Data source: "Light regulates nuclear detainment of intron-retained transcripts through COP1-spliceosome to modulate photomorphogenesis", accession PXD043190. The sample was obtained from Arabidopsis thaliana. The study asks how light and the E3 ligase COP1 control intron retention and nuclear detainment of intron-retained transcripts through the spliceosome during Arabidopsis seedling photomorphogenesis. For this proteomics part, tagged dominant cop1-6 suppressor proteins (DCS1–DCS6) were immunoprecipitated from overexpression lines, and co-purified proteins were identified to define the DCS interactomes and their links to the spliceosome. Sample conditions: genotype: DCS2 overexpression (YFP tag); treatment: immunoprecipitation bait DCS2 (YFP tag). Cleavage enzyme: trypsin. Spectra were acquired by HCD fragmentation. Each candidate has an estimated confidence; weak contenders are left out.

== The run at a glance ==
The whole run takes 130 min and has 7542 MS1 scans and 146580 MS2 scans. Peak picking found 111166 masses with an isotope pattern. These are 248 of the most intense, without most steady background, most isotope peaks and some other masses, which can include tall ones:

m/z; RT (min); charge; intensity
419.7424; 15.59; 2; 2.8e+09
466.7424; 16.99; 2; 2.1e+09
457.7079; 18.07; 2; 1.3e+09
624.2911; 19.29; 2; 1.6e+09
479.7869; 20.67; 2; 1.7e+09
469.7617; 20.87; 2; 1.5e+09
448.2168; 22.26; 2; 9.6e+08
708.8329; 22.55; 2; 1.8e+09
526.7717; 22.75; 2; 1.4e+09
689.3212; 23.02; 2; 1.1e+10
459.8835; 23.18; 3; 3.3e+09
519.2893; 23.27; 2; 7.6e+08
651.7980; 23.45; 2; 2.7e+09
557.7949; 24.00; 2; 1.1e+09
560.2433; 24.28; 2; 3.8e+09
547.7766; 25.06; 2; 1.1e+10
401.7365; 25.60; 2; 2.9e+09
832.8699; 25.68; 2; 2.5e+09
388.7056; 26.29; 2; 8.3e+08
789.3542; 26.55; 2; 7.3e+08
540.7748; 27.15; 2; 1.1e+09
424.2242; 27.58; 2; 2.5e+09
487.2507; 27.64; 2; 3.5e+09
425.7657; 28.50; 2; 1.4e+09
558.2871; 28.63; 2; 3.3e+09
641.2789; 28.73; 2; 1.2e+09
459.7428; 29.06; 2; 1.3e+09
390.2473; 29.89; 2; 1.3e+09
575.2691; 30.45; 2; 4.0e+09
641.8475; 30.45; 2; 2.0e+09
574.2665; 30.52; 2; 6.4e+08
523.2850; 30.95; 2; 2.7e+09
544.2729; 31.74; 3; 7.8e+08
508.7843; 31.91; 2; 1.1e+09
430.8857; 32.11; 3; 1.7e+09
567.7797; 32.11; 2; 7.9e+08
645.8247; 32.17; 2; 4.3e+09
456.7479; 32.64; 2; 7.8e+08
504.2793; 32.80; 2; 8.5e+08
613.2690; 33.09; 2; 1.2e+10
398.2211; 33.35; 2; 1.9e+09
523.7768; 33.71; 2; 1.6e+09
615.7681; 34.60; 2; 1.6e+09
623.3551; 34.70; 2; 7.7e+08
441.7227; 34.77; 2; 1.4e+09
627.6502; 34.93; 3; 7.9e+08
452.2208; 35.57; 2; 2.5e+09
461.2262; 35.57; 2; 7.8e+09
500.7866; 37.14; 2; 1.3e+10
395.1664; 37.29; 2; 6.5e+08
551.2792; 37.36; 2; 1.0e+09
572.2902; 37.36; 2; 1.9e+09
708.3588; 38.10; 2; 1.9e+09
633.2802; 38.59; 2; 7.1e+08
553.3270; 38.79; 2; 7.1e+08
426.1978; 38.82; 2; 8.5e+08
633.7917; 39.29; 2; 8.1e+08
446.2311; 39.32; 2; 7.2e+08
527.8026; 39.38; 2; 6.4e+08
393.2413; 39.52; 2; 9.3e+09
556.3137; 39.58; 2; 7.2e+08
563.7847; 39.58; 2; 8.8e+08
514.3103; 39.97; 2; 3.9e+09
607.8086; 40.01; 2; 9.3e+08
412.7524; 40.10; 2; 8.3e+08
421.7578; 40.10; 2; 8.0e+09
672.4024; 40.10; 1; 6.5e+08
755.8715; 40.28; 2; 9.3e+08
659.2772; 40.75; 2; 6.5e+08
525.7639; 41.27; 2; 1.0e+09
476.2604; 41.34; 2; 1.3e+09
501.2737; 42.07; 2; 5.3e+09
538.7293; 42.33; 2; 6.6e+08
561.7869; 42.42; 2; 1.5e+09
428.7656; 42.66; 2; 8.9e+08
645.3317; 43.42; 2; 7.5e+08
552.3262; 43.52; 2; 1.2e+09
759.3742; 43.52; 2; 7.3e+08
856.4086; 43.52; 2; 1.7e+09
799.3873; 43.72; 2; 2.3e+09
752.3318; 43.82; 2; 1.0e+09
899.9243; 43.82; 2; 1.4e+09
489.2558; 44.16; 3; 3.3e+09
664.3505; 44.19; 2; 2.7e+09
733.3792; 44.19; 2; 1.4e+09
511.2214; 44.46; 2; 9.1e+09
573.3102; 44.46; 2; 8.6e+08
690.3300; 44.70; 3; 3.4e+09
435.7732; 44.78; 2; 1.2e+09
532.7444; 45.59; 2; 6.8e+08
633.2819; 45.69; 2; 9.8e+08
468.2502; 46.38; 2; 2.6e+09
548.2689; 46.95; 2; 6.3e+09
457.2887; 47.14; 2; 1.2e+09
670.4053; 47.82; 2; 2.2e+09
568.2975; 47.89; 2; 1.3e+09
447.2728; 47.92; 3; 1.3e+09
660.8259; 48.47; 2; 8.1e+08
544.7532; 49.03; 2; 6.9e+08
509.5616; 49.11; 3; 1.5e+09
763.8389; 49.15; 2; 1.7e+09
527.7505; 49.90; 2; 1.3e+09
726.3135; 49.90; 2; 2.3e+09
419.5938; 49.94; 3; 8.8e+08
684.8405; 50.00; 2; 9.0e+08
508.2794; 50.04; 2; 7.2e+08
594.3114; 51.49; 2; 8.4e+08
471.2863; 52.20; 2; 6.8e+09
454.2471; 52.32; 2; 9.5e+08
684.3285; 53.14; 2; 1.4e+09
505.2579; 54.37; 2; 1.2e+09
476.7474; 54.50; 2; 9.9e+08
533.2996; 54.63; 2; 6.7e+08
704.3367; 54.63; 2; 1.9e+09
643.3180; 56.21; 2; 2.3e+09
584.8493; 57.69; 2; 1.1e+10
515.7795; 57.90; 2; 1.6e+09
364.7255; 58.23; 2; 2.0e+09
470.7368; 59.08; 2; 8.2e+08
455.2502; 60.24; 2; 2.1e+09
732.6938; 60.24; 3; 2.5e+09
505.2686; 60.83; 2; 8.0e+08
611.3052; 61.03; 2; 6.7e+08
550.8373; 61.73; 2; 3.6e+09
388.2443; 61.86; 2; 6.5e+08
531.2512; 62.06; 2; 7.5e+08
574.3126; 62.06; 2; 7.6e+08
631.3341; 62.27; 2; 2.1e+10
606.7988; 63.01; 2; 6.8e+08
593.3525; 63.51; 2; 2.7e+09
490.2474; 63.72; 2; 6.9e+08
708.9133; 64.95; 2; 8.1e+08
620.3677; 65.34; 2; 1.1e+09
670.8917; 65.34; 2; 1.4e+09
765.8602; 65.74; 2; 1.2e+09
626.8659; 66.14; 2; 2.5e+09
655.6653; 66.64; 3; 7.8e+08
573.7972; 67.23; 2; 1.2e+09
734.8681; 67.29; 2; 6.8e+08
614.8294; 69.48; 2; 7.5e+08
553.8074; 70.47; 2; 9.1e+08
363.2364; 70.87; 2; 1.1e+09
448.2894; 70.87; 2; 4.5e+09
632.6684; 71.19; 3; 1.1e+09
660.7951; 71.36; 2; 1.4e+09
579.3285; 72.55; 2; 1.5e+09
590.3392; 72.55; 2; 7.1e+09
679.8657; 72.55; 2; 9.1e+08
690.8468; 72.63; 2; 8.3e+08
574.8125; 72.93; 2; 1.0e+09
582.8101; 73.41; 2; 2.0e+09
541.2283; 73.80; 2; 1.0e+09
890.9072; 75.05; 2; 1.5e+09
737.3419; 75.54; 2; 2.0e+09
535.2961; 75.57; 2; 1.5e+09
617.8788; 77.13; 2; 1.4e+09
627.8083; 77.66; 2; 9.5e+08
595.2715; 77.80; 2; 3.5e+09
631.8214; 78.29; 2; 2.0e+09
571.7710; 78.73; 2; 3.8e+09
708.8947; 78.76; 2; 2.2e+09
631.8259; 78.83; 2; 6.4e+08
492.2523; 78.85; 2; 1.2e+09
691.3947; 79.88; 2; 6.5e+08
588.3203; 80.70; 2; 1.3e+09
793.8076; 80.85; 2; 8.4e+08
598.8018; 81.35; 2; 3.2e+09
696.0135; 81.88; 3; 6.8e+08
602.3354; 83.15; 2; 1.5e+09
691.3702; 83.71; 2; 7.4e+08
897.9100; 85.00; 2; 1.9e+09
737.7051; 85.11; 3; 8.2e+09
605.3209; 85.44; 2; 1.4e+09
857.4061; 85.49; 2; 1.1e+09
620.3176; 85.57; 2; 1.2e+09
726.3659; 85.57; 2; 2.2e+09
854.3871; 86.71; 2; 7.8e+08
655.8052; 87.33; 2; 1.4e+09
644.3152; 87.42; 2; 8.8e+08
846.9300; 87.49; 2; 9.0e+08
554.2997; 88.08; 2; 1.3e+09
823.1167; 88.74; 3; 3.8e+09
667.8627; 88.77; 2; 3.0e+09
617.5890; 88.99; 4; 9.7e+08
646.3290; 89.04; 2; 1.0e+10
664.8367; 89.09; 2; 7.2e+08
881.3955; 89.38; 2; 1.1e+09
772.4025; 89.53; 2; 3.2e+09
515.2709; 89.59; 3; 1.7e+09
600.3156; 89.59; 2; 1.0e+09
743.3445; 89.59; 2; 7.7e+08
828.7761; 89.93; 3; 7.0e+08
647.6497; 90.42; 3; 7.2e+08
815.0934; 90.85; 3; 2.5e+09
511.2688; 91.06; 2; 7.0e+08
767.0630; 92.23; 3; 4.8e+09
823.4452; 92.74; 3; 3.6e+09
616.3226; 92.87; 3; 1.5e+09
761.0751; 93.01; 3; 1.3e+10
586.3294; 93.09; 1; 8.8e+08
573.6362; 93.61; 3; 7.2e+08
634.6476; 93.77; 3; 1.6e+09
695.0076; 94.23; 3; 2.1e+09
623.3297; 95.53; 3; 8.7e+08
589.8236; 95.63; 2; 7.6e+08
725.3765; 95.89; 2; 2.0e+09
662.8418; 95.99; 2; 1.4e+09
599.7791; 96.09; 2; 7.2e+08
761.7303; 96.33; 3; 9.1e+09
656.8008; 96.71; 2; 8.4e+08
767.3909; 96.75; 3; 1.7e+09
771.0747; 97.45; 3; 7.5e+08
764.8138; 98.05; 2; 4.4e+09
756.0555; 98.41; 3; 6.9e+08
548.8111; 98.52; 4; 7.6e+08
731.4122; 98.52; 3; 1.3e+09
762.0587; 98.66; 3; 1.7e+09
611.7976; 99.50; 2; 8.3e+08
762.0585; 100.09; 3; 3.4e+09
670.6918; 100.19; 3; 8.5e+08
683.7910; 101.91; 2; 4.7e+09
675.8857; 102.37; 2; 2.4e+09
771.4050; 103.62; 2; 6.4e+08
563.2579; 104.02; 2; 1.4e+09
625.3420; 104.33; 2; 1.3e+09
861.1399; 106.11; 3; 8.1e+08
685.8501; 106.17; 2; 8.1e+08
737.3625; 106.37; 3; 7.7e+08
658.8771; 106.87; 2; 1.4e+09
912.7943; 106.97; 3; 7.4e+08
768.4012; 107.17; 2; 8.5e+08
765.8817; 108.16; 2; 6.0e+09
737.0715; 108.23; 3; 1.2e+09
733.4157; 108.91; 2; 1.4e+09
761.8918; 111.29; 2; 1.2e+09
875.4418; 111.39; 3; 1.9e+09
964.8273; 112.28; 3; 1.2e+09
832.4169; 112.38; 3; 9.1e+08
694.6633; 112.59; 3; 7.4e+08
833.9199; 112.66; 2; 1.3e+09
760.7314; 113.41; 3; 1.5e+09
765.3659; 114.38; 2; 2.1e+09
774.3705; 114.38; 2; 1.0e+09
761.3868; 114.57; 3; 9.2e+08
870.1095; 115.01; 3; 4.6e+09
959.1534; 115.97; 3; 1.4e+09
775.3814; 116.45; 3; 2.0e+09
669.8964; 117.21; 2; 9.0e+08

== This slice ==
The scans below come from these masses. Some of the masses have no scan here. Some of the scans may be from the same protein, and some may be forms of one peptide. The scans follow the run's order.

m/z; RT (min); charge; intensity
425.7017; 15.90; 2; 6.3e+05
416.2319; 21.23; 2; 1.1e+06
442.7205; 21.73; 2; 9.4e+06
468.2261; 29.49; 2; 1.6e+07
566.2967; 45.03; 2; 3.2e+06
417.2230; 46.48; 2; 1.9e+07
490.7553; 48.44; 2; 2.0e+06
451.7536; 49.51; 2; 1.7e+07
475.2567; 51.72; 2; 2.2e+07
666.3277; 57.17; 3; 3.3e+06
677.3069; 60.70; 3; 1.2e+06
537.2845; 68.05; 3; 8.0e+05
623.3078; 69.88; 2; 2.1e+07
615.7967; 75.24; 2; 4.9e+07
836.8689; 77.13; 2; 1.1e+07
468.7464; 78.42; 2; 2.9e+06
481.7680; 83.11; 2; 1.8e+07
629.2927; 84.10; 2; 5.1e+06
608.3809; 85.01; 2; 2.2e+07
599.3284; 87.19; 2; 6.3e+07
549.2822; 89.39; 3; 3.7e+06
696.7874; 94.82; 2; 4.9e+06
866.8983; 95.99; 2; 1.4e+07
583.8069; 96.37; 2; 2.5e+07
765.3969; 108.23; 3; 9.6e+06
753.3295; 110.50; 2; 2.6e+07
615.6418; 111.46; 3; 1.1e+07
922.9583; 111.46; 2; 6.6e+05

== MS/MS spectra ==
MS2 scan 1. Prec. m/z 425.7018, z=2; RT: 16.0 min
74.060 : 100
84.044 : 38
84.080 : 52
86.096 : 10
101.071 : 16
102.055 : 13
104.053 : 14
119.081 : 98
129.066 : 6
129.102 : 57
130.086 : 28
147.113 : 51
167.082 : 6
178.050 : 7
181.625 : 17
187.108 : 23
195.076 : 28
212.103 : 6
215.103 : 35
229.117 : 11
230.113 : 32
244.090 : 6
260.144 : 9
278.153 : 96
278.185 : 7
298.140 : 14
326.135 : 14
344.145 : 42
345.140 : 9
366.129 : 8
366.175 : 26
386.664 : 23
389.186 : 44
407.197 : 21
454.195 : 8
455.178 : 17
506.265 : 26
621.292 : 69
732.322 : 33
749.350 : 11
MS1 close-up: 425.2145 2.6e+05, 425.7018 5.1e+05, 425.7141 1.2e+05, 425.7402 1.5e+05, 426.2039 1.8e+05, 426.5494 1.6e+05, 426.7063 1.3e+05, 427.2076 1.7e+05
Matches: {"TQDVEMK": 0.99}
Marked peaks:
a1: 74.060
immonium E-18: 84.044
immonium K-17: 84.080
immonium Q: 101.071
immonium E: 102.055
immonium M: 104.053
y1-18: 129.102
y1-17: 130.086
y1: 147.113
DV-28 internal: 187.108
b2-18: 212.103
DV internal: 215.103
VE internal: 229.117
b2: 230.113
y2-18: 260.144
y2: 278.153
DVE-18 internal: 326.135
DVE internal: 344.145
b3: 345.140
y6-18^2+: 366.175
y3-18: 389.186
y3: 407.197
y4: 506.265
y5: 621.292
y6-17: 732.322
y6: 749.350

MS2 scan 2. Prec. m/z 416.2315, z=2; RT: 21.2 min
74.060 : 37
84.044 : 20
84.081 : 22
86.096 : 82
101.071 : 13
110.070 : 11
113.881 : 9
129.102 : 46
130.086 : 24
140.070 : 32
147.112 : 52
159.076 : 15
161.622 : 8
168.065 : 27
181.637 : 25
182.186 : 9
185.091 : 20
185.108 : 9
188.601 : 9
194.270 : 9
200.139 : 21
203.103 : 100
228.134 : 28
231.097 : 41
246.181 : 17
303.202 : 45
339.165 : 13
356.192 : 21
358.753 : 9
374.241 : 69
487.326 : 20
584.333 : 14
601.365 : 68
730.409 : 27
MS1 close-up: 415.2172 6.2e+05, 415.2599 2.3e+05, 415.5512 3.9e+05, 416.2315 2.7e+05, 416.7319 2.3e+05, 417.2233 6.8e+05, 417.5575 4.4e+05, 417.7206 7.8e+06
Matches: {"TENIAGVK": 0.99}
Marked peaks:
a1: 74.060
immonium E-18: 84.044
immonium K-17: 84.081
immonium L/I: 86.096
y1-18: 129.102
y1-17: 130.086
y1: 147.112
NI-28 internal: 200.139
a2: 203.103
NI internal: 228.134
b2: 231.097
y2: 246.181
y3: 303.202
NIAG internal: 356.192
y4: 374.241
y5: 487.326
y6: 601.365
y7: 730.409

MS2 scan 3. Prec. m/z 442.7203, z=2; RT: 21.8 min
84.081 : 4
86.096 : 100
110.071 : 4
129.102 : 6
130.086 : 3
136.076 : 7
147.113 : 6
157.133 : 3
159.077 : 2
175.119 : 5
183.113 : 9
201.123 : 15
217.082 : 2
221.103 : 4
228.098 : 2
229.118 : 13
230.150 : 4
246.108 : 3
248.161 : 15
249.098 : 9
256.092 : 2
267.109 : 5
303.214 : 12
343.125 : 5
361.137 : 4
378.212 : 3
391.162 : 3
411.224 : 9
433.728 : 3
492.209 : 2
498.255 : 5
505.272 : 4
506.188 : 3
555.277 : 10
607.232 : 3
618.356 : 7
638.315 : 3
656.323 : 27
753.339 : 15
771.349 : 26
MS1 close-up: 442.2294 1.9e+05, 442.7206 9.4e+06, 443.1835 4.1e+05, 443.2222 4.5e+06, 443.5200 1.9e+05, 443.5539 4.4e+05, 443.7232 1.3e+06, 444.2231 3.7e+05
Matches: {"IDTGSYTK": 0.99}
Marked peaks:
immonium K-17: 84.081
immonium L/I: 86.096
y1-18: 129.102
y1-17: 130.086
immonium Y: 136.076
y1: 147.113
TG internal: 159.077
a2: 201.123
DT internal: 217.082
TGS-18 internal: 228.098
b2: 229.118
y2-18: 230.150
TGS internal: 246.108
y2: 248.161
DTGS internal: 361.137
y3: 411.224
y4: 498.255
y5: 555.277
y6-18: 638.315
y6: 656.323
y7-18: 753.339
y7: 771.349

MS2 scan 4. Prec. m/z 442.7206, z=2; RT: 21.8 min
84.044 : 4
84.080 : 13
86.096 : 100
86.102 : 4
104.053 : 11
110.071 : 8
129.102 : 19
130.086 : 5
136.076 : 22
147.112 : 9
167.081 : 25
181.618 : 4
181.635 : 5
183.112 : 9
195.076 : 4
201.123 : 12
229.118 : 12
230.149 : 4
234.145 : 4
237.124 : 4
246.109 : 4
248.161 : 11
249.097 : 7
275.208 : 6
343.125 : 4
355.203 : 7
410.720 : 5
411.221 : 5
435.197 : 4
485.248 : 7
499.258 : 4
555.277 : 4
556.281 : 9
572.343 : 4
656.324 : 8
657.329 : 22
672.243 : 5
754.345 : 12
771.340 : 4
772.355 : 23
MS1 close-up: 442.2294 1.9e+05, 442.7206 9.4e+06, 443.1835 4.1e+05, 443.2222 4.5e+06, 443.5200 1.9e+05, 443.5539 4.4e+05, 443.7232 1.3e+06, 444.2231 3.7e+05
The same precursor as scan 3 and at about the same time. The peaks in common include that scan's b2, y1, y2, y3, y5 and y6.
Matches: {"IDTGSYTK": 0.99}
Marked peaks:
immonium K-17: 84.080
immonium L/I: 86.096
y1-18: 129.102
y1-17: 130.086
immonium Y: 136.076
y1: 147.112
a2: 201.123
b2: 229.118
y2-18: 230.149
TGS internal: 246.109
y2: 248.161
y3: 411.221
y5: 555.277
y6: 656.324

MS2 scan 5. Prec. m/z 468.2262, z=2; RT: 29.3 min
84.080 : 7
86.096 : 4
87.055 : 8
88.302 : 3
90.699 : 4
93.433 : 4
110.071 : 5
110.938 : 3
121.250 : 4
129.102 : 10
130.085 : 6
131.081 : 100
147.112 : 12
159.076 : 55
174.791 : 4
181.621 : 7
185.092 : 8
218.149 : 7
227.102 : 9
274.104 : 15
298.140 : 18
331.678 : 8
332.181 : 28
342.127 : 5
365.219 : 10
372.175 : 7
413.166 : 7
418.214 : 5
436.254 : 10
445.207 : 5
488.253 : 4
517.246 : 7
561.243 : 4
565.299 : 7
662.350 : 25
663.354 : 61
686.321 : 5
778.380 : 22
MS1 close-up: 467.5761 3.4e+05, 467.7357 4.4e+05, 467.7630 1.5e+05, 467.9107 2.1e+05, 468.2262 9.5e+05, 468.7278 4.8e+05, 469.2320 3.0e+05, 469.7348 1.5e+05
Matches: {"SADPEAFAK": 0.99}
Marked peaks:
immonium K-17: 84.080
y1-18: 129.102
y1-17: 130.085
a2: 131.081
y1: 147.112
b2: 159.076
y2: 218.149
PE internal: 227.102
b3: 274.104
PEA internal: 298.140
y6^2+: 331.678
DPE internal: 342.127
y3: 365.219
ADPE internal: 413.166
y4: 436.254
PEAF internal: 445.207
y5: 565.299
y6: 662.350

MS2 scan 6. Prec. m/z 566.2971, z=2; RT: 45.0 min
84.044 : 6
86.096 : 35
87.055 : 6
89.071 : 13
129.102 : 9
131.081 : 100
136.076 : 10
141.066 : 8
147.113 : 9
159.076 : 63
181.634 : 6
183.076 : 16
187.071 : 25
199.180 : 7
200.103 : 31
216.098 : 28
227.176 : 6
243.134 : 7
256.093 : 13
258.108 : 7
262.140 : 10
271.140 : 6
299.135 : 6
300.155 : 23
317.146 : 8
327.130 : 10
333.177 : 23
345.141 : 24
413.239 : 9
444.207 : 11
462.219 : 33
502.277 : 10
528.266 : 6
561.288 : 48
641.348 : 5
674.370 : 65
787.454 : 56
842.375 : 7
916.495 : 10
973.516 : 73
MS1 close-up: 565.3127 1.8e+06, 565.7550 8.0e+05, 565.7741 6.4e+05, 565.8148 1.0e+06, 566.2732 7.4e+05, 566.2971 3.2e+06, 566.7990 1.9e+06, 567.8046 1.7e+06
Matches: {"SAGEILVEADK": 0.99}
Marked peaks:
immonium E-18: 84.044
immonium L/I: 86.096
y1-18: 129.102
a2: 131.081
b2-18: 141.066
y1: 147.113
b2: 159.076
GE internal: 187.071
IL-28 internal: 199.180
b3: 216.098
IL internal: 227.176
EI internal: 243.134
AGE internal: 258.108
y2: 262.140
GEI internal: 300.155
a4: 317.146
b4-18: 327.130
y3: 333.177
b4: 345.141
GEIL internal: 413.239
y4-18: 444.207
y4: 462.219
y5: 561.288
y6: 674.370
y7: 787.454
y8: 916.495
y9: 973.516

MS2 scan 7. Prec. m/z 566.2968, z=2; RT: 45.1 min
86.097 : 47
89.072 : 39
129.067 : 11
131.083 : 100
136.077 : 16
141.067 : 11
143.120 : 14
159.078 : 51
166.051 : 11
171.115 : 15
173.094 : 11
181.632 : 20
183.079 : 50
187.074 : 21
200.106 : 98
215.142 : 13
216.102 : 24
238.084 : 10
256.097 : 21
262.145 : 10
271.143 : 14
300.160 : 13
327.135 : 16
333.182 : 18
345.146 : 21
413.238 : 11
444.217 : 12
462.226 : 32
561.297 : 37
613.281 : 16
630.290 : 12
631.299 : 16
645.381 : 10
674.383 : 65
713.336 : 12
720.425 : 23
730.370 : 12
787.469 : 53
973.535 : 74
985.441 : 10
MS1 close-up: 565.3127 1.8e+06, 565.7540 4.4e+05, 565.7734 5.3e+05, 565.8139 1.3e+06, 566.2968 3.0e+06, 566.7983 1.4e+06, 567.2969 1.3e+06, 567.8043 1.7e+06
The same precursor as scan 6 and at about the same time. Shared peaks include that scan's b4, y2, y3, y4, y5, y6, y7 and y9.
Matches: {"SAGEILVEADK": 0.99}
Marked peaks:
immonium L/I: 86.097
AG internal: 129.067
a2: 131.083
b2-18: 141.067
b2: 159.078
GE internal: 187.074
b3: 216.102
y2: 262.145
GEI internal: 300.160
b4-18: 327.135
y3: 333.182
b4: 345.146
y4-18: 444.217
y4: 462.226
y5: 561.297
y6: 674.383
y7: 787.469
y9: 973.535

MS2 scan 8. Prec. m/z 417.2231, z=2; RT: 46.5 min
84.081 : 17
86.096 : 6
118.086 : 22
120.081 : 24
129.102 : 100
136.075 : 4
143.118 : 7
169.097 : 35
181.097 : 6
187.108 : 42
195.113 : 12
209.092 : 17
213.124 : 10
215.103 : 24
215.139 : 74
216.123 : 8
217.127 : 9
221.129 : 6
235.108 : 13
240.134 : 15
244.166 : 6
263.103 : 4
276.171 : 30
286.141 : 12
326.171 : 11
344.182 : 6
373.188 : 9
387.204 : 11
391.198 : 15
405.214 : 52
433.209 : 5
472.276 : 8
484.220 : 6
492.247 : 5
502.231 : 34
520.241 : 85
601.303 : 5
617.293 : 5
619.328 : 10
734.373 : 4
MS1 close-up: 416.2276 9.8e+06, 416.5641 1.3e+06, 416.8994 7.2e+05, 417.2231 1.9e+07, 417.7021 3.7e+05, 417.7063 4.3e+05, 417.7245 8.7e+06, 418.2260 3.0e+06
Matches: {"VDFKEPV": 0.99}
Marked peaks:
immonium K-17: 84.081
y1: 118.086
immonium F: 120.081
a2: 187.108
b2: 215.103
y2: 215.139
y3-18: 326.171
y3: 344.182
FKE-18 internal: 387.204
DFK internal: 391.198
FKE internal: 405.214
y4: 472.276
DFKE internal: 520.241
b5-18: 601.303
y6: 734.373

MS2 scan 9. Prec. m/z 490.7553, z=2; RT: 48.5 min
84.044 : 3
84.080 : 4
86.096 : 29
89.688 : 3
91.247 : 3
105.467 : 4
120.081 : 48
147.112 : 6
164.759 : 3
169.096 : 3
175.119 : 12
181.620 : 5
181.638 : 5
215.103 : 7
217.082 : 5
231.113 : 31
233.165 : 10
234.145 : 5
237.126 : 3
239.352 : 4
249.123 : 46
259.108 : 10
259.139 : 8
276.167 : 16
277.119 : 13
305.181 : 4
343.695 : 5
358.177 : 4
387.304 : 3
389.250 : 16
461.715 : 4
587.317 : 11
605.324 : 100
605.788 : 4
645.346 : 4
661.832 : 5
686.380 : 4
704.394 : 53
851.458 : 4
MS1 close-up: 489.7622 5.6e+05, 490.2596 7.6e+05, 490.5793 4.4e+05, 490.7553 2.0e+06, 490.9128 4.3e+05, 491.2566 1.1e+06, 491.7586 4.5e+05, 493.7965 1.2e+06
Matches: {"EFVDTITR": 0.99}
Marked peaks:
immonium E-18: 84.044
immonium L/I: 86.096
immonium F: 120.081
y1: 175.119
VD internal: 215.103
DT internal: 217.082
a2: 249.123
b2-18: 259.108
y2-17: 259.139
y2: 276.167
b2: 277.119
y6-18^2+: 343.695
b3-18: 358.177
y3: 389.250
y5-18: 587.317
y5: 605.324
y6-18: 686.380
y6: 704.394
y7: 851.458

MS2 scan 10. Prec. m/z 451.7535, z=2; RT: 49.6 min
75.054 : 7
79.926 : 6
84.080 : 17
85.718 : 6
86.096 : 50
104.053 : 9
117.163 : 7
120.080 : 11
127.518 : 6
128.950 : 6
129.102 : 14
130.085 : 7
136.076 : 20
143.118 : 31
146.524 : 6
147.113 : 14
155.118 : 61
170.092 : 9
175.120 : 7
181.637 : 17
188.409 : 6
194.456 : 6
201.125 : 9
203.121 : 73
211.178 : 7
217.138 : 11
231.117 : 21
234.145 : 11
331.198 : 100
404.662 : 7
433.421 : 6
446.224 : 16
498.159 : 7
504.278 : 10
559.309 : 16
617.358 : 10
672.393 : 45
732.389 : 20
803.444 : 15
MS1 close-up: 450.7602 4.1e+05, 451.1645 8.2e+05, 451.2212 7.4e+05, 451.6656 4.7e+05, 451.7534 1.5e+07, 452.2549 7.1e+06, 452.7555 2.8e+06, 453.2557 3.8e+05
Matches: {"VMILDPSK": 0.99}
Marked peaks:
immonium K-17: 84.080
immonium L/I: 86.096
immonium M: 104.053
y1-18: 129.102
y1-17: 130.085
y1: 147.113
a2: 203.121
b2: 231.117
y2: 234.145
y3: 331.198
y4: 446.224
y5: 559.309
y6: 672.393

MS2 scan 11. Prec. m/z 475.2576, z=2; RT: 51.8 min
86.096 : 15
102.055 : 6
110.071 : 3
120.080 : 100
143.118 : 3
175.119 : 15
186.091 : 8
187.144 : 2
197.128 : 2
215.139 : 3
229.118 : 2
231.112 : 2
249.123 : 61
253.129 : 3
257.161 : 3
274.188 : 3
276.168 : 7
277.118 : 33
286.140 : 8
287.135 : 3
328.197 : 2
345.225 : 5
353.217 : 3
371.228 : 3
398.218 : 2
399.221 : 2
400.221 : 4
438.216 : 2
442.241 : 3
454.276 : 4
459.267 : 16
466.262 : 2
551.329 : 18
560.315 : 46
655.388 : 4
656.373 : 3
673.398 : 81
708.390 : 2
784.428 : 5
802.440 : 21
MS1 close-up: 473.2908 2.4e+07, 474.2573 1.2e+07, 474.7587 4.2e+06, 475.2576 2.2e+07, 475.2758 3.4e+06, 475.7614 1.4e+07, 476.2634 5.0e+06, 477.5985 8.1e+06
Matches: {"FELTNAVR": 0.99}
Marked peaks:
immonium L/I: 86.096
immonium E: 102.055
immonium F: 120.080
y1: 175.119
LT-28 internal: 187.144
LT-18 internal: 197.128
LT internal: 215.139
a2: 249.123
y2-17: 257.161
y2: 274.188
b2: 277.118
TNA internal: 287.135
y3-17: 328.197
y3: 345.225
LTNA internal: 400.221
y4-17: 442.241
y4: 459.267
y5: 560.315
y6-18: 655.388
y6-17: 656.373
y6: 673.398
y7-18: 784.428
y7: 802.440

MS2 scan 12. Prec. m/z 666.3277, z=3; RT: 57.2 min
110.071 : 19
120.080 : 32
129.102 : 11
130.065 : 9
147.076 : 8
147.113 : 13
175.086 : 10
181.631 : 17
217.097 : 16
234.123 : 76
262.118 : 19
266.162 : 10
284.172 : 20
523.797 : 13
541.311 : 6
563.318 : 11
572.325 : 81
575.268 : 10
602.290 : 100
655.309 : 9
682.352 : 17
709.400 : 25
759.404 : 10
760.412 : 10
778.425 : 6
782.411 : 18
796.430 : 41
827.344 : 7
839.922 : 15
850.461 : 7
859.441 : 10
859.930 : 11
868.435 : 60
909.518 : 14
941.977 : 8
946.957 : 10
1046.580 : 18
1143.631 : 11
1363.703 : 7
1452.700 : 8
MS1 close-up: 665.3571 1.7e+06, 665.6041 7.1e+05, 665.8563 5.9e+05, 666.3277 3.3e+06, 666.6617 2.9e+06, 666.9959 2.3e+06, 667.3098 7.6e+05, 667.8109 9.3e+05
Matches: {"NFGDSITTDHISPAGSIHK": 0.99}
Marked peaks:
immonium H: 110.071
immonium F: 120.080
y1-18: 129.102
y1: 147.113
a2: 234.123
b2: 262.118
y2-18: 266.162
y2: 284.172
y10^2+: 523.797
y5: 541.311
y13^2+: 682.352
y7: 709.400
y8-18: 778.425
y15^2+: 782.411
y8: 796.430
y16^2+: 839.922
y17-18^2+: 859.441
y17-17^2+: 859.930
y17^2+: 868.435
y9: 909.518
y18^2+: 941.977
y10: 1046.580
y13: 1363.703

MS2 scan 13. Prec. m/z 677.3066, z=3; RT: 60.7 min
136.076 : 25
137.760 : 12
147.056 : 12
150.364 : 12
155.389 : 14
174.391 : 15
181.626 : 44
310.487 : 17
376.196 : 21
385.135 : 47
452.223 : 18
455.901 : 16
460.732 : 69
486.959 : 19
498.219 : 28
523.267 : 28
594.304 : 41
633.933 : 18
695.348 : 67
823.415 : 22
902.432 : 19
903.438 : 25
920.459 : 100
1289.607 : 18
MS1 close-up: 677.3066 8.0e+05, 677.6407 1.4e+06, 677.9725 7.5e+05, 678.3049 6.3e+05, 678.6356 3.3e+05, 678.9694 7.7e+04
Matches: {"ETGDIYSTNEPQTAFNSR": 0.90}
Marked peaks:
immonium Y: 136.076
y3: 376.196
b4-18: 385.135
y8-17^2+: 452.223
y8^2+: 460.732
b5-18: 498.219
y4: 523.267
y5: 594.304
y6: 695.348
y7: 823.415
y8-18: 902.432
y8-17: 903.438
y8: 920.459

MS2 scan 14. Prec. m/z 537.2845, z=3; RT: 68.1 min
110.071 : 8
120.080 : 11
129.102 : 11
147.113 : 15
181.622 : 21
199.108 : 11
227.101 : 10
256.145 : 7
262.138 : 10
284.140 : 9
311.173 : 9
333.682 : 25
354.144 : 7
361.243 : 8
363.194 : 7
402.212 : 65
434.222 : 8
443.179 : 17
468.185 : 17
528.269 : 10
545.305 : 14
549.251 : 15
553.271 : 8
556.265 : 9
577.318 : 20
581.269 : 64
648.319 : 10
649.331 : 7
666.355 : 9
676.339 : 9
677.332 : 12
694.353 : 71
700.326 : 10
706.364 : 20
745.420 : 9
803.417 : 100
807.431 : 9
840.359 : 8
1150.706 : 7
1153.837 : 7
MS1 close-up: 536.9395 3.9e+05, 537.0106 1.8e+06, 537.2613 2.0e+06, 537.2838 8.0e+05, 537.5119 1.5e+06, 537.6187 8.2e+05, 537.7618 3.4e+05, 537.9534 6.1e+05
Matches: {"TDHNLLIPESELTK": 0.99}
Marked peaks:
immonium H: 110.071
y1-18: 129.102
y1: 147.113
PE-28 internal: 199.108
PE internal: 227.101
b3: 354.144
y3: 361.243
y7^2+: 402.212
PESE internal: 443.179
b4: 468.185
a5: 553.271
PESEL internal: 556.265
y5: 577.318
b5: 581.269
a6: 666.355
b6-18: 676.339
b6-17: 677.332
b6: 694.353
y6: 706.364
y7: 803.417
b7: 807.431

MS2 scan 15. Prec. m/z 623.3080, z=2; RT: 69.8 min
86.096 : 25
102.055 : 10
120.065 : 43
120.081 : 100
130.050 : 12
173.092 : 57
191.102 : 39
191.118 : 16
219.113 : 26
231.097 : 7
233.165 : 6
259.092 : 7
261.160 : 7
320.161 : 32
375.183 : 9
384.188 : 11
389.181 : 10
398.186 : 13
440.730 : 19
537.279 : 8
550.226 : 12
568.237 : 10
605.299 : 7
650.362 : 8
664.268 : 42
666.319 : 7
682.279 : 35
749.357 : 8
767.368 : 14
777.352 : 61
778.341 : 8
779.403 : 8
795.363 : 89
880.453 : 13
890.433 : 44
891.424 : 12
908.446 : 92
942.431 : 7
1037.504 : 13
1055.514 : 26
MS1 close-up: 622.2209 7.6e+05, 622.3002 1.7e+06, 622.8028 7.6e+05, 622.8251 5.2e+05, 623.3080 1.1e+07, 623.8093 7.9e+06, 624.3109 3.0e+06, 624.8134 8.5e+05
Matches: {"EEATHNLLFAT": 0.99}
Marked peaks:
immonium L/I: 86.096
a1: 102.055
y1: 120.065
immonium F: 120.081
y2-18: 173.092
y2: 191.102
FA-28 internal: 191.118
FA internal: 219.113
a2: 231.097
LF-28 internal: 233.165
b2: 259.092
LF internal: 261.160
y3-18: 320.161
b7-18^2+: 389.181
b7^2+: 398.186
b5-18: 550.226
b5: 568.237
b6-18: 664.268
b6: 682.279
a7: 767.368
b7-18: 777.352
b7-17: 778.341
b7: 795.363
a8: 880.453
b8-18: 890.433
b8-17: 891.424
b8: 908.446
b9-18: 1037.504
b9: 1055.514

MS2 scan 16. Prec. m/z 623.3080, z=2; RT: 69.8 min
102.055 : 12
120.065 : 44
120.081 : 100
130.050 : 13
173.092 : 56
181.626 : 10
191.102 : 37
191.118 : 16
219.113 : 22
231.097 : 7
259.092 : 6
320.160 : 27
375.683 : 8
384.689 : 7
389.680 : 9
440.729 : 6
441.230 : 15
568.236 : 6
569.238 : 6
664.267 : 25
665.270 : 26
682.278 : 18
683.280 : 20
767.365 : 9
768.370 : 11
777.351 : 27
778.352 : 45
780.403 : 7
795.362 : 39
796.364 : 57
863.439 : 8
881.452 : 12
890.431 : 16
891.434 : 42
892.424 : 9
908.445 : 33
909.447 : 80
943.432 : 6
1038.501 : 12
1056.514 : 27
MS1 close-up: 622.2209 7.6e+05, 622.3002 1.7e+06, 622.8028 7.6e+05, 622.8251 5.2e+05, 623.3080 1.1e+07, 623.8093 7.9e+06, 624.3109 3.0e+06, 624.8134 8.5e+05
The same precursor as scan 15 and at about the same time. Recurring here: scan 15's b2, b5, b6, b7, b8, y1 and y2.
Matches: {"EEATHNLLFAT": 0.99}
Marked peaks:
a1: 102.055
y1: 120.065
immonium F: 120.081
y2-18: 173.092
y2: 191.102
FA-28 internal: 191.118
FA internal: 219.113
a2: 231.097
b2: 259.092
y3-18: 320.160
b5: 568.236
b6-18: 664.267
b6: 682.278
a7: 767.365
b7-18: 777.351
b7: 795.362
b8-18: 890.431
b8: 908.445

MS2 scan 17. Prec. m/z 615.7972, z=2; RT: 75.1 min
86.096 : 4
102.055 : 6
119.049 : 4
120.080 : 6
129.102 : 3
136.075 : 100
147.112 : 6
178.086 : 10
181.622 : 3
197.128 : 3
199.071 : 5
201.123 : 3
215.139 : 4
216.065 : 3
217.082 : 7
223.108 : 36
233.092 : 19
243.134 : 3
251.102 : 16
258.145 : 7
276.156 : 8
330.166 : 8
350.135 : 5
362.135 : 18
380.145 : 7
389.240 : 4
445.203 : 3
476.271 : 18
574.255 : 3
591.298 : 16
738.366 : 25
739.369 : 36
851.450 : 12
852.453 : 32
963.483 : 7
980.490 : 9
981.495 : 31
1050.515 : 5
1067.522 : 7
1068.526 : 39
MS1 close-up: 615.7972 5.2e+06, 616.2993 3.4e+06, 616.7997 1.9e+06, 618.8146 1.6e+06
Matches: {"YSELFDSLEK": 0.99}
Marked peaks:
immonium L/I: 86.096
immonium E: 102.055
immonium F: 120.080
y1-18: 129.102
immonium Y: 136.075
y1: 147.112
SE-18 internal: 199.071
SL internal: 201.123
EL-28 internal: 215.139
SE internal: 217.082
a2: 223.108
b2-18: 233.092
EL internal: 243.134
b2: 251.102
y2-18: 258.145
y2: 276.156
SEL internal: 330.166
FDS internal: 350.135
b3-18: 362.135
b3: 380.145
y3: 389.240
y4: 476.271
y5: 591.298
y6: 738.366
y7: 851.450
y8: 980.490
y9: 1067.522

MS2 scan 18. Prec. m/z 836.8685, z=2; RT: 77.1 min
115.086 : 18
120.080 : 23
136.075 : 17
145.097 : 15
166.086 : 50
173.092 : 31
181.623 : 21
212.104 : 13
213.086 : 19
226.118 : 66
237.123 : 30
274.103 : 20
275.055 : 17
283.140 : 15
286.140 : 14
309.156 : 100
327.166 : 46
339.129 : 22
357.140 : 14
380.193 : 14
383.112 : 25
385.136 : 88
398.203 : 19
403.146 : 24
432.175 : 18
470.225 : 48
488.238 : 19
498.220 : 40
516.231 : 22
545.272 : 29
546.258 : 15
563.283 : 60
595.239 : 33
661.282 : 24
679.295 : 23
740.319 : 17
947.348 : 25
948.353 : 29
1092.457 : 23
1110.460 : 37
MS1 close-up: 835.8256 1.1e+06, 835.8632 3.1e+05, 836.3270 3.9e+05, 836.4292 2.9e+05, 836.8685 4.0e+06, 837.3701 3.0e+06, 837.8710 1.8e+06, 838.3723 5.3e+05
Relative to scan 13, the neutral mass is about 357.18 Da lighter. Moved by the same mass: that scan's y4 to 166.086 (y1 here), y5 to 237.123 (y2 here), y8 to 563.283 (y5 here).
Matches: {"ETGDIYSTNEPQTAF": 0.90}
Marked peaks:
immonium F: 120.080
immonium Y: 136.075
TA-28 internal: 145.097
y1: 166.086
TA internal: 173.092
b2-18: 213.086
PQ internal: 226.118
y2: 237.123
TGD internal: 274.103
GDI internal: 286.140
PQT-18 internal: 309.156
PQT internal: 327.166
b4-18: 385.136
PQTA internal: 398.203
b4: 403.146
STNE internal: 432.175
a5: 488.238
b5-18: 498.220
b5: 516.231
y5-18: 545.272
y5-17: 546.258
y5: 563.283
b6-18: 661.282
b6: 679.295
b10-18: 1092.457
b10: 1110.460

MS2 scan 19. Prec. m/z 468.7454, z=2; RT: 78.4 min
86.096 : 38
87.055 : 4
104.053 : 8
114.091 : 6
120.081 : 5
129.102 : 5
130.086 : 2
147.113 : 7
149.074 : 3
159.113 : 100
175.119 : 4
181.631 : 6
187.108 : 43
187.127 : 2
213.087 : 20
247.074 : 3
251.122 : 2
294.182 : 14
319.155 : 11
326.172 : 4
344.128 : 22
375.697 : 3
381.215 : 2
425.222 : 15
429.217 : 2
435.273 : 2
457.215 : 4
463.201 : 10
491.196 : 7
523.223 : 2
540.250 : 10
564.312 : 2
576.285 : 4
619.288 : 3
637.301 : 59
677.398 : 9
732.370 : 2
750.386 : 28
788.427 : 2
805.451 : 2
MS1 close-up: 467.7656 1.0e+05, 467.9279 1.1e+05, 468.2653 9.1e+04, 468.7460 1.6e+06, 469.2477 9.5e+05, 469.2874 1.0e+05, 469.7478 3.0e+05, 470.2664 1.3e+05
Matches: {"SVLPDMFK": 0.99}
Marked peaks:
immonium L/I: 86.096
immonium M: 104.053
immonium F: 120.081
y1-18: 129.102
y1-17: 130.086
y1: 147.113
a2: 159.113
b2: 187.108
PD internal: 213.087
DM internal: 247.074
y2: 294.182
y5^2+: 319.155
LPD internal: 326.172
PDM internal: 344.128
y6^2+: 375.697
y3: 425.222
LPDM internal: 457.215
PDMF internal: 491.196
y4-17: 523.223
y4: 540.250
y5-18: 619.288
y5: 637.301
y6-18: 732.370
y6: 750.386

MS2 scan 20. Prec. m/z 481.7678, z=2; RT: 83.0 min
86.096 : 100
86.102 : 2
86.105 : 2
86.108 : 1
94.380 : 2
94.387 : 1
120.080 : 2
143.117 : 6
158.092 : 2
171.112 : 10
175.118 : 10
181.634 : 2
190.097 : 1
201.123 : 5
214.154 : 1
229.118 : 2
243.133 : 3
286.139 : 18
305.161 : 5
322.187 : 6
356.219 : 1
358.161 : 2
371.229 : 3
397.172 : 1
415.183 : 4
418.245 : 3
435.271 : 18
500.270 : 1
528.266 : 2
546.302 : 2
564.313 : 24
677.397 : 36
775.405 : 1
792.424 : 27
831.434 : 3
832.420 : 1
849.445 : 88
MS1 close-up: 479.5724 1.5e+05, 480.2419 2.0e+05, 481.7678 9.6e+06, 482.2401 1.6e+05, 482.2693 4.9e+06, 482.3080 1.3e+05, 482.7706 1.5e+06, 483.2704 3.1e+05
Matches: {"IGDLELFR": 0.99}
Marked peaks:
immonium L/I: 86.096
immonium F: 120.080
a2: 143.117
y1-17: 158.092
b2: 171.112
y1: 175.118
DL-28 internal: 201.123
DL internal: 229.118
LE internal: 243.133
b3: 286.139
y2-17: 305.161
y2: 322.187
LEL internal: 356.219
DLE internal: 358.161
GDLE internal: 415.183
y3-17: 418.245
y3: 435.271
a5: 500.270
b5: 528.266
y4-18: 546.302
y4: 564.313
y5: 677.397
y6: 792.424
y7-18: 831.434
y7-17: 832.420
y7: 849.445

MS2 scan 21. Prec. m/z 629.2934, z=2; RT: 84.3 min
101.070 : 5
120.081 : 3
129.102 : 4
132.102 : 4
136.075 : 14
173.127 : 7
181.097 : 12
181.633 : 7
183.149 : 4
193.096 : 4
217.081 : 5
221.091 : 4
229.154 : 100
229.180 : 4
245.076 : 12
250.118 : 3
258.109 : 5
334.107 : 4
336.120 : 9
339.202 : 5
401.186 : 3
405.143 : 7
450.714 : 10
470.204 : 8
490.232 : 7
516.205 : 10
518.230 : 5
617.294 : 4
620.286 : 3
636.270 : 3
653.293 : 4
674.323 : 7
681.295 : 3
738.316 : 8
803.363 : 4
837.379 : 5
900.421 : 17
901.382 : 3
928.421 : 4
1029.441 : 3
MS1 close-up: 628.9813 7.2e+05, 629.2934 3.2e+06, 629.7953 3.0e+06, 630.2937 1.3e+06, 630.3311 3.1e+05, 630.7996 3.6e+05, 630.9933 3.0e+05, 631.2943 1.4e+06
Matches: {"AGEM[+15.9949]LYGYQPL": 0.99}
Marked peaks:
a2: 101.070
y1: 132.102
immonium Y: 136.075
YG-28 internal: 193.096
YG internal: 221.091
y2: 229.154
b3: 258.109
GEM[+15.9949] internal: 334.107
y3-18: 339.202
b4: 405.143
a5: 490.232
b5: 518.230
b6-64: 617.294
precursor-18^2+: 620.286
b6: 681.295
b7: 738.316
b8-64: 837.379
b8: 901.382
b9: 1029.441

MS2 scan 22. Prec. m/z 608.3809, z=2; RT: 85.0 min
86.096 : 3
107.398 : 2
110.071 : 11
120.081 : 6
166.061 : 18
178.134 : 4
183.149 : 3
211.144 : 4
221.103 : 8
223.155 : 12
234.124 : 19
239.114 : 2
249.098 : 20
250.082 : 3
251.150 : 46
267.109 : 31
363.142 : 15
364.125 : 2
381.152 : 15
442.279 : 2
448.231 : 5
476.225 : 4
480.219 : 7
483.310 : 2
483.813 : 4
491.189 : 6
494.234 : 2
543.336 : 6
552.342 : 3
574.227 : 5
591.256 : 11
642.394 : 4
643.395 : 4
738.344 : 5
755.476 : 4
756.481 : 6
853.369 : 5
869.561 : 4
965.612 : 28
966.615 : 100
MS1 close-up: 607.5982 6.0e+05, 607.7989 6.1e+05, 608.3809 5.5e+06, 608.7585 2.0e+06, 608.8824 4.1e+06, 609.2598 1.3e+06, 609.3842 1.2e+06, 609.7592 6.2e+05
Matches: {"LHPLLSIGLPR": 0.80}
Marked peaks:
immonium L/I: 86.096
immonium H: 110.071
a2: 223.155
b2: 251.150
y4: 442.279
y9^2+: 483.310
y6: 642.394
b6-18: 643.395
y7: 755.476
b7-18: 756.481
y9: 965.612

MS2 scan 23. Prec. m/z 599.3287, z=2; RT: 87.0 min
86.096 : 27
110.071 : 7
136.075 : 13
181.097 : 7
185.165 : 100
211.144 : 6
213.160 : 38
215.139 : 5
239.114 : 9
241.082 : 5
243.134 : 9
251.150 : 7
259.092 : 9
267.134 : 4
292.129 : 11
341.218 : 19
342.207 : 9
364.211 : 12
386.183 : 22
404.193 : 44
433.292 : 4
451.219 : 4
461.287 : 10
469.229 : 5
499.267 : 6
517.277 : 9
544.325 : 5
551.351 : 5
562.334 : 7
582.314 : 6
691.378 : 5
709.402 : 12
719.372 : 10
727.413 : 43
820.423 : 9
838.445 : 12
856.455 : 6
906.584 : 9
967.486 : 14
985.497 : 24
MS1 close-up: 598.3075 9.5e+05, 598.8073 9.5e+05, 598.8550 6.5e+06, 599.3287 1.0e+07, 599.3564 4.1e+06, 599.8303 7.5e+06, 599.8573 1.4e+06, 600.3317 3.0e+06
Matches: {"VIEEPLIHTF": 0.99}
Marked peaks:
immonium L/I: 86.096
immonium H: 110.071
a2: 185.165
PL internal: 211.144
b2: 213.160
IE-28 internal: 215.139
HT internal: 239.114
EE-18 internal: 241.082
IE internal: 243.134
IH internal: 251.150
EE internal: 259.092
y2: 267.134
y6^2+: 364.211
y3-18: 386.183
y3: 404.193
PLIH internal: 461.287
IEEP internal: 469.229
y4-18: 499.267
y4: 517.277
PLIHT internal: 562.334
y6-18: 709.402
y6: 727.413
y7-18: 838.445
y7: 856.455
y8-18: 967.486
y8: 985.497

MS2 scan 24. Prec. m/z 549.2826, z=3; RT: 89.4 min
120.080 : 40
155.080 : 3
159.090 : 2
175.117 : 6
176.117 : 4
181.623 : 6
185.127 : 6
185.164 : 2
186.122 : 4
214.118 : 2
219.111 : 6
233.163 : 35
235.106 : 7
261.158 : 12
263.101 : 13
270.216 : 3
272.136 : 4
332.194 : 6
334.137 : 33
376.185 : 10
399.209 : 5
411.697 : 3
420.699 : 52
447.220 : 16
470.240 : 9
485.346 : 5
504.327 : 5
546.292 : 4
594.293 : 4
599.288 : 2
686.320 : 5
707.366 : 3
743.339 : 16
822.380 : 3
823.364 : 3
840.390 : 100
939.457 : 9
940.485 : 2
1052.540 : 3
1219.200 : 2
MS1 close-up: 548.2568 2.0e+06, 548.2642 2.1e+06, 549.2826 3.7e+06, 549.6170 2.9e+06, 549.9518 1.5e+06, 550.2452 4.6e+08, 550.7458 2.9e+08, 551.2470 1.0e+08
Matches: {"FLDFALVPGSEAHSR": 0.99}
Marked peaks:
immonium F: 120.080
PG internal: 155.080
y1: 175.117
AL internal: 185.127
FA internal: 219.111
a2: 233.163
DF-28 internal: 235.106
b2: 261.158
DF internal: 263.101
FAL internal: 332.194
DFA internal: 334.137
b3: 376.185
y3: 399.209
y8-18^2+: 411.697
y8^2+: 420.699
LDFA internal: 447.220
y4: 470.240
b5: 594.293
y5: 599.288
y6: 686.320
b6: 707.366
y7: 743.339
y8-18: 822.380
y8-17: 823.364
y8: 840.390
y9: 939.457
y10: 1052.540

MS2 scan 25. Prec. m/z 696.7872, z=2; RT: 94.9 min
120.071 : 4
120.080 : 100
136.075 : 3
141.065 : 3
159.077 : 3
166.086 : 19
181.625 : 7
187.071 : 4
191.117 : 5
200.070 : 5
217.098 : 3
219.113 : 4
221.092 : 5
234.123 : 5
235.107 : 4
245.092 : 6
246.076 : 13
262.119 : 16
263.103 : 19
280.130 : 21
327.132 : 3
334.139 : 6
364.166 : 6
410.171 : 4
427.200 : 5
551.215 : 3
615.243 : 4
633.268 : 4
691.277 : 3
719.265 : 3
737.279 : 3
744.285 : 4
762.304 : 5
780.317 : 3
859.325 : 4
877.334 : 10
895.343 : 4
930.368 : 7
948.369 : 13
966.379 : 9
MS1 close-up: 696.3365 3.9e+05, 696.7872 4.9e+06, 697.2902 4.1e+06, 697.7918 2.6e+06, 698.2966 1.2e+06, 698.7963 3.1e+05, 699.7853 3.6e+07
Matches: {"ADFGGSSDGTAFNF": 0.99}
Marked peaks:
immonium F: 120.080
a2: 159.077
y1: 166.086
b2: 187.071
AF-28 internal: 191.117
AF internal: 219.113
y2-18: 262.119
y2-17: 263.103
y2: 280.130
b3: 334.139
y3-17: 410.171
y3: 427.200
b8-18: 719.265
b8: 737.279
b10-18: 877.334
b10: 895.343
b11-18: 948.369
b11: 966.379

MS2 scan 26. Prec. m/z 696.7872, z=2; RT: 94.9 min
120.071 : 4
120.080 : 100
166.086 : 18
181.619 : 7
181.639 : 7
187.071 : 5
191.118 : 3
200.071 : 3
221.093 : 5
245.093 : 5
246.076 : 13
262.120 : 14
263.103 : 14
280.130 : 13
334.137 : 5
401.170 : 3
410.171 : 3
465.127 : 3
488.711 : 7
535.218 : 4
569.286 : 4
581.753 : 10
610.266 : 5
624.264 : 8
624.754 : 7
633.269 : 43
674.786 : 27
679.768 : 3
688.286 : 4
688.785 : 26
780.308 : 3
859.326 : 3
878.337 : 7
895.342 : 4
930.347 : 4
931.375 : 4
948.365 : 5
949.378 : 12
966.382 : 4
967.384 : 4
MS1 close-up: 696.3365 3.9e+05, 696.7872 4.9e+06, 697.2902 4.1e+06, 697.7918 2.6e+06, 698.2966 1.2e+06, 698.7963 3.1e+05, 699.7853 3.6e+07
Same precursor as scan 25 and at about the same time. Recurring here: that scan's b2, b3, b10, b11, y1 and y2.
Matches: {"ADFGGSSDGTAFNF": 0.99}
Marked peaks:
immonium F: 120.080
y1: 166.086
b2: 187.071
y2-18: 262.120
y2-17: 263.103
y2: 280.130
b3: 334.137
y3-17: 410.171
b6: 535.218
b10: 895.342
b11-18: 948.365
b11: 966.382
b11 isotope: 967.384

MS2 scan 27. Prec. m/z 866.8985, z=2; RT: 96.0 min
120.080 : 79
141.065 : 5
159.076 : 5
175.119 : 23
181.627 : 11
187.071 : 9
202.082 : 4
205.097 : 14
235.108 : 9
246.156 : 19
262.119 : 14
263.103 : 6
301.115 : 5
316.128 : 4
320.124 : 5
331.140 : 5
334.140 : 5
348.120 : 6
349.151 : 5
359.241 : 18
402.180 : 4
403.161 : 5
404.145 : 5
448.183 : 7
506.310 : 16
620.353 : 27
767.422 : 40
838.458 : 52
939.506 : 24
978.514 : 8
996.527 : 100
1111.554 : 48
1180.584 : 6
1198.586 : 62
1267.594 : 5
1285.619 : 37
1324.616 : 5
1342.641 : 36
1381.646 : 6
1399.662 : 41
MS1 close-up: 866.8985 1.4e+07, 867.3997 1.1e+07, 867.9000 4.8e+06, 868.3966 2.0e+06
Compared with scan 25, the neutral mass is about 340.22 Da heavier. The peaks in common include scan 25's b2 and b3. Shifted by that mass: that scan's y1 to 506.310 (y4 here), y2 to 620.353 (y5 here), y3 to 767.422 (y6 here).
Matches: {"ADFGGSSDGTAFNFLAR": 0.99}
Marked peaks:
immonium F: 120.080
a2: 159.076
y1: 175.119
b2: 187.071
GGS internal: 202.082
FG internal: 205.097
DF-28 internal: 235.108
y2: 246.156
FN internal: 262.119
DF internal: 263.103
b3-18: 316.128
DFG internal: 320.124
b3: 334.140
FGGS internal: 349.151
y3: 359.241
b5: 448.183
y4: 506.310
y5: 620.353
y6: 767.422
y7: 838.458
y8: 939.506
y9-18: 978.514
y9: 996.527
y10: 1111.554
y11-18: 1180.584
y11: 1198.586
y12: 1285.619
y13: 1342.641
y14-18: 1381.646
y14: 1399.662

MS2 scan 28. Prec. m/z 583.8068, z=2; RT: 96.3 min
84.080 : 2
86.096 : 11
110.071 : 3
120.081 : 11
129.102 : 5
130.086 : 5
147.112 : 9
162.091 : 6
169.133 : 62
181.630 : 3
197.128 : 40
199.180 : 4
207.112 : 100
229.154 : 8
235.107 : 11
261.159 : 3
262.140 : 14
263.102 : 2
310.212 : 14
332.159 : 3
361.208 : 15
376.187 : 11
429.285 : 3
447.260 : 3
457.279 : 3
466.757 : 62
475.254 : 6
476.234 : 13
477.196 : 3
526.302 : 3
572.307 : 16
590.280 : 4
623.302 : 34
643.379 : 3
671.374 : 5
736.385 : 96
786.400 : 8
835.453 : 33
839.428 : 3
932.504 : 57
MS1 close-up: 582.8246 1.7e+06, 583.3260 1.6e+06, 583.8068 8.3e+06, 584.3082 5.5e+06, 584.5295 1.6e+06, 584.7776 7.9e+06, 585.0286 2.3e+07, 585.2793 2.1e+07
Matches: {"SFPVLFDVDK": 0.99}
Marked peaks:
immonium K-17: 84.080
immonium L/I: 86.096
immonium F: 120.081
y1-18: 129.102
y1-17: 130.086
y1: 147.112
PV-28 internal: 169.133
PV internal: 197.128
a2: 207.112
b2: 235.107
LF internal: 261.159
y2: 262.140
FD internal: 263.102
PVL internal: 310.212
b3: 332.159
y3: 361.208
LFD internal: 376.187
FPVL internal: 457.279
y8^2+: 466.757
VLFD internal: 475.254
y4: 476.234
FDVD internal: 477.196
b5-18: 526.302
PVLFD internal: 572.307
y5: 623.302
PVLFDV internal: 671.374
y6: 736.385
y7: 835.453
y8: 932.504

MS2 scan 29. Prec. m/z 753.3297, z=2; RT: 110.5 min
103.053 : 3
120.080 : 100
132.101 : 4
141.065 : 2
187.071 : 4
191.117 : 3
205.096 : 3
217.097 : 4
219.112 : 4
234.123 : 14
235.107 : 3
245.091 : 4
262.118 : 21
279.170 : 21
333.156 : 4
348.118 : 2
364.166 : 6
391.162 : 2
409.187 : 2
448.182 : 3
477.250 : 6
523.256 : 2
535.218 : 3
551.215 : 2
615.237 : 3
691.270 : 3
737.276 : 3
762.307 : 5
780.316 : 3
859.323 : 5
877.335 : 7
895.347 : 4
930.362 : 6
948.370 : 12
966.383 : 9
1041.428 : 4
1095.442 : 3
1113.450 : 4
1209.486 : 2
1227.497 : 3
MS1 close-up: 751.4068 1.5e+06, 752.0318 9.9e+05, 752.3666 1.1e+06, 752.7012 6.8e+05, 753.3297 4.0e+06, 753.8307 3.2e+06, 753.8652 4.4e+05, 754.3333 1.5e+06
Against scan 25, this peptide measures about 113.09 Da heavier. Shared peaks include scan 25's b2, b8, b10 and b11. Moved by the same mass: that scan's y1 to 279.170 (y2 here).
Matches: {"ADFGGSSDGTAFNFL": 0.99}
Marked peaks:
immonium F: 120.080
y1: 132.101
b2: 187.071
AF-28 internal: 191.117
FG internal: 205.096
AF internal: 219.112
FN-28 internal: 234.123
FN internal: 262.118
y2: 279.170
AFN internal: 333.156
b4: 391.162
FNF internal: 409.187
b5: 448.182
y4-17: 523.256
b6: 535.218
b8: 737.276
b10-18: 877.335
b10: 895.347
b11-18: 948.370
b11: 966.383
b12-18: 1095.442
b12: 1113.450
b13-18: 1209.486
b13: 1227.497

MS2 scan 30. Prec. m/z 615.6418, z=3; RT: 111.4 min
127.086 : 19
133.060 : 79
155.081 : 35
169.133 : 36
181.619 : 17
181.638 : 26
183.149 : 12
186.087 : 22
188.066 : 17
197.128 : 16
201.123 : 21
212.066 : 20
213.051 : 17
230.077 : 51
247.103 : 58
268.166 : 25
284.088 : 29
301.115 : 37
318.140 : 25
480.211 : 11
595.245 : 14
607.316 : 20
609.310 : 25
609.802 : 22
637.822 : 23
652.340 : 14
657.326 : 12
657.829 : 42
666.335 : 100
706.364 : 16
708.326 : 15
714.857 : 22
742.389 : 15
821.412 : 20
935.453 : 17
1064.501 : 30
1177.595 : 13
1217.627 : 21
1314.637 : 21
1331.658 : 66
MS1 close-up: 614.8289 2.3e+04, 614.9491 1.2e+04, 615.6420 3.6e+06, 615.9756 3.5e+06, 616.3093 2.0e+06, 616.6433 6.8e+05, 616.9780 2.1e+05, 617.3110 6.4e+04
Matches: {"GPLENLLDHLDNPVANN": 0.99}
Marked peaks:
a2: 127.086
y1: 133.060
b2: 155.081
PV-28 internal: 169.133
AN internal: 186.087
PV internal: 197.128
y2-17: 230.077
y2: 247.103
b3: 268.166
y3-17: 301.115
y3: 318.140
b11^2+: 609.310
b12-18^2+: 657.326
b12^2+: 666.335
b13^2+: 714.857
b11: 1217.627
b12-17: 1314.637
b12: 1331.658

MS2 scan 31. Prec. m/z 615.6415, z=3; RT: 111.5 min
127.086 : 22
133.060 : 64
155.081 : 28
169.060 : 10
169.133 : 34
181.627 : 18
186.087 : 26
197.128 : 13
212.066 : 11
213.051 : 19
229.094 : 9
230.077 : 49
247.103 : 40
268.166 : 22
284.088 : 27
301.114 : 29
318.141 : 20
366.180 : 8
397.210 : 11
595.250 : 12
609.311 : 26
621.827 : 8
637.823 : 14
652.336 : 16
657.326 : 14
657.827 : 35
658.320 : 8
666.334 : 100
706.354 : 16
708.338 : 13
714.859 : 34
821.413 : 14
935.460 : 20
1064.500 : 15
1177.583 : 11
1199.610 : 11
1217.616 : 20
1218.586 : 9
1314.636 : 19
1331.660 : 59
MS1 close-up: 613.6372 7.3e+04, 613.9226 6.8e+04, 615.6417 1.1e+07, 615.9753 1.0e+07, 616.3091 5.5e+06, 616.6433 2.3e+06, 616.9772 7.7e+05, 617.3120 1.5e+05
Same precursor as scan 30 and at about the same time. Recurring here: scan 30's b11, b11^2+, b12, b12^2+, b13^2+, y1, y2 and y3.
Matches: {"GPLENLLDHLDNPVANN": 0.99}
Marked peaks:
a2: 127.086
y1: 133.060
b2: 155.081
PV-28 internal: 169.133
AN internal: 186.087
PV internal: 197.128
y2-18: 229.094
y2-17: 230.077
y2: 247.103
b3: 268.166
y3-17: 301.114
y3: 318.141
LDH internal: 366.180
b4: 397.210
b11^2+: 609.311
b12-18^2+: 657.326
b12^2+: 666.334
b13^2+: 714.859
b11-18: 1199.610
b11: 1217.616
b12-17: 1314.636
b12: 1331.660

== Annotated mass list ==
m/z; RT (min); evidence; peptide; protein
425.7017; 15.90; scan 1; TQDVEMK; RPN3A (or a close relative)
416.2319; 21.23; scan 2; TENIAGVK; VHA-D
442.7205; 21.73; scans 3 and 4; IDTGSYTK; RPN3A (or a close relative)
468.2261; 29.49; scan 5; SADPEAFAK; LHCB3
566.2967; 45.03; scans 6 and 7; SAGEILVEADK; CYP74A
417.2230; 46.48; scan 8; VDFKEPV; LHCB3
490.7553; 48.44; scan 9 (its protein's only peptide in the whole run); EFVDTITR; RSH1 (rests on one peptide)
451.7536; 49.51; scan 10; VMILDPSK; phosphoribosylaminoimidazole carboxylase (O80937)
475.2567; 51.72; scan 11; FELTNAVR; RPN3A (or a close relative)
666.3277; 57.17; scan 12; NFGDSITTDHISPAGSIHK; ACO1
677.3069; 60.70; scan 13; ETGDIYSTNEPQTAFNSR; RPN3A (or a close relative)
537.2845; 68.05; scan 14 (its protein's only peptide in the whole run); TDHNLLIPESELTK; LIP2 (rests on one peptide)
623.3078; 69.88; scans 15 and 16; EEATHNLLFAT; CYP74A
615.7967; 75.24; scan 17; YSELFDSLEK; CYP74A
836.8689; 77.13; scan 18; ETGDIYSTNEPQTAF; RPN3A (or a close relative)
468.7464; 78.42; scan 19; SVLPDMFK; ACO1
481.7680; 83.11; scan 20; IGDLELFR; RPN3A
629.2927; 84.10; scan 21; AGEM[+15.9949]LYGYQPL; CYP74A
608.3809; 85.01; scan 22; LHPLLSIGLPR (uncertain); CYP74A, if the peptide is right
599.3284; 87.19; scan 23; VIEEPLIHTF; CYP74A
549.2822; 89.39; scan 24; FLDFALVPGSEAHSR; RPN3A
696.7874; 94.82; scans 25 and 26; ADFGGSSDGTAFNF; CYP74A
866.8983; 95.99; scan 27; ADFGGSSDGTAFNFLAR; CYP74A
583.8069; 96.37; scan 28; SFPVLFDVDK; CYP74A
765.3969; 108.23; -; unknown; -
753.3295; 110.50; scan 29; ADFGGSSDGTAFNFL; CYP74A
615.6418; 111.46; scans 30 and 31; GPLENLLDHLDNPVANN; LHCB3
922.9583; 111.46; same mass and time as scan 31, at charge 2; GPLENLLDHLDNPVANN; LHCB3

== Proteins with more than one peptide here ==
- Scans 1, 3, 4, 11, 13, 18, 20 and 24: 7 peptides of 26S proteasome non-ATPase regulatory subunit 3 homolog A (RPN3A, Q9LNU4). These scans cover residues 2-8, 35-42, 69-83, 314-329 and 418-435 of its 488 residues. 5 of the peptides could also come from a close relative.
- Scans 5, 8, 30 and 31: 3 peptides of Chlorophyll a-b binding protein 3, chloroplastic (LHCB3, Q9S7M0). These scans cover residues 83-91, 122-128 and 237-253 of its 265 residues.
- Scans 6, 7, 15, 16, 17, 21, 23, 25, 26, 27, 28 and 29: 9 peptides of Allene oxide synthase, chloroplastic (CYP74A, Q96242). These scans cover residues 121-130, 190-199, 207-223, 262-271, 292-302, 308-318 and 412-422 of its 518 residues. Scan 22 may belong here too.
- Scans 12 and 19: 2 peptides of Aconitate hydratase 1 (ACO1, Q42560). These scans cover residues 607-614 and 674-692 of its 898 residues.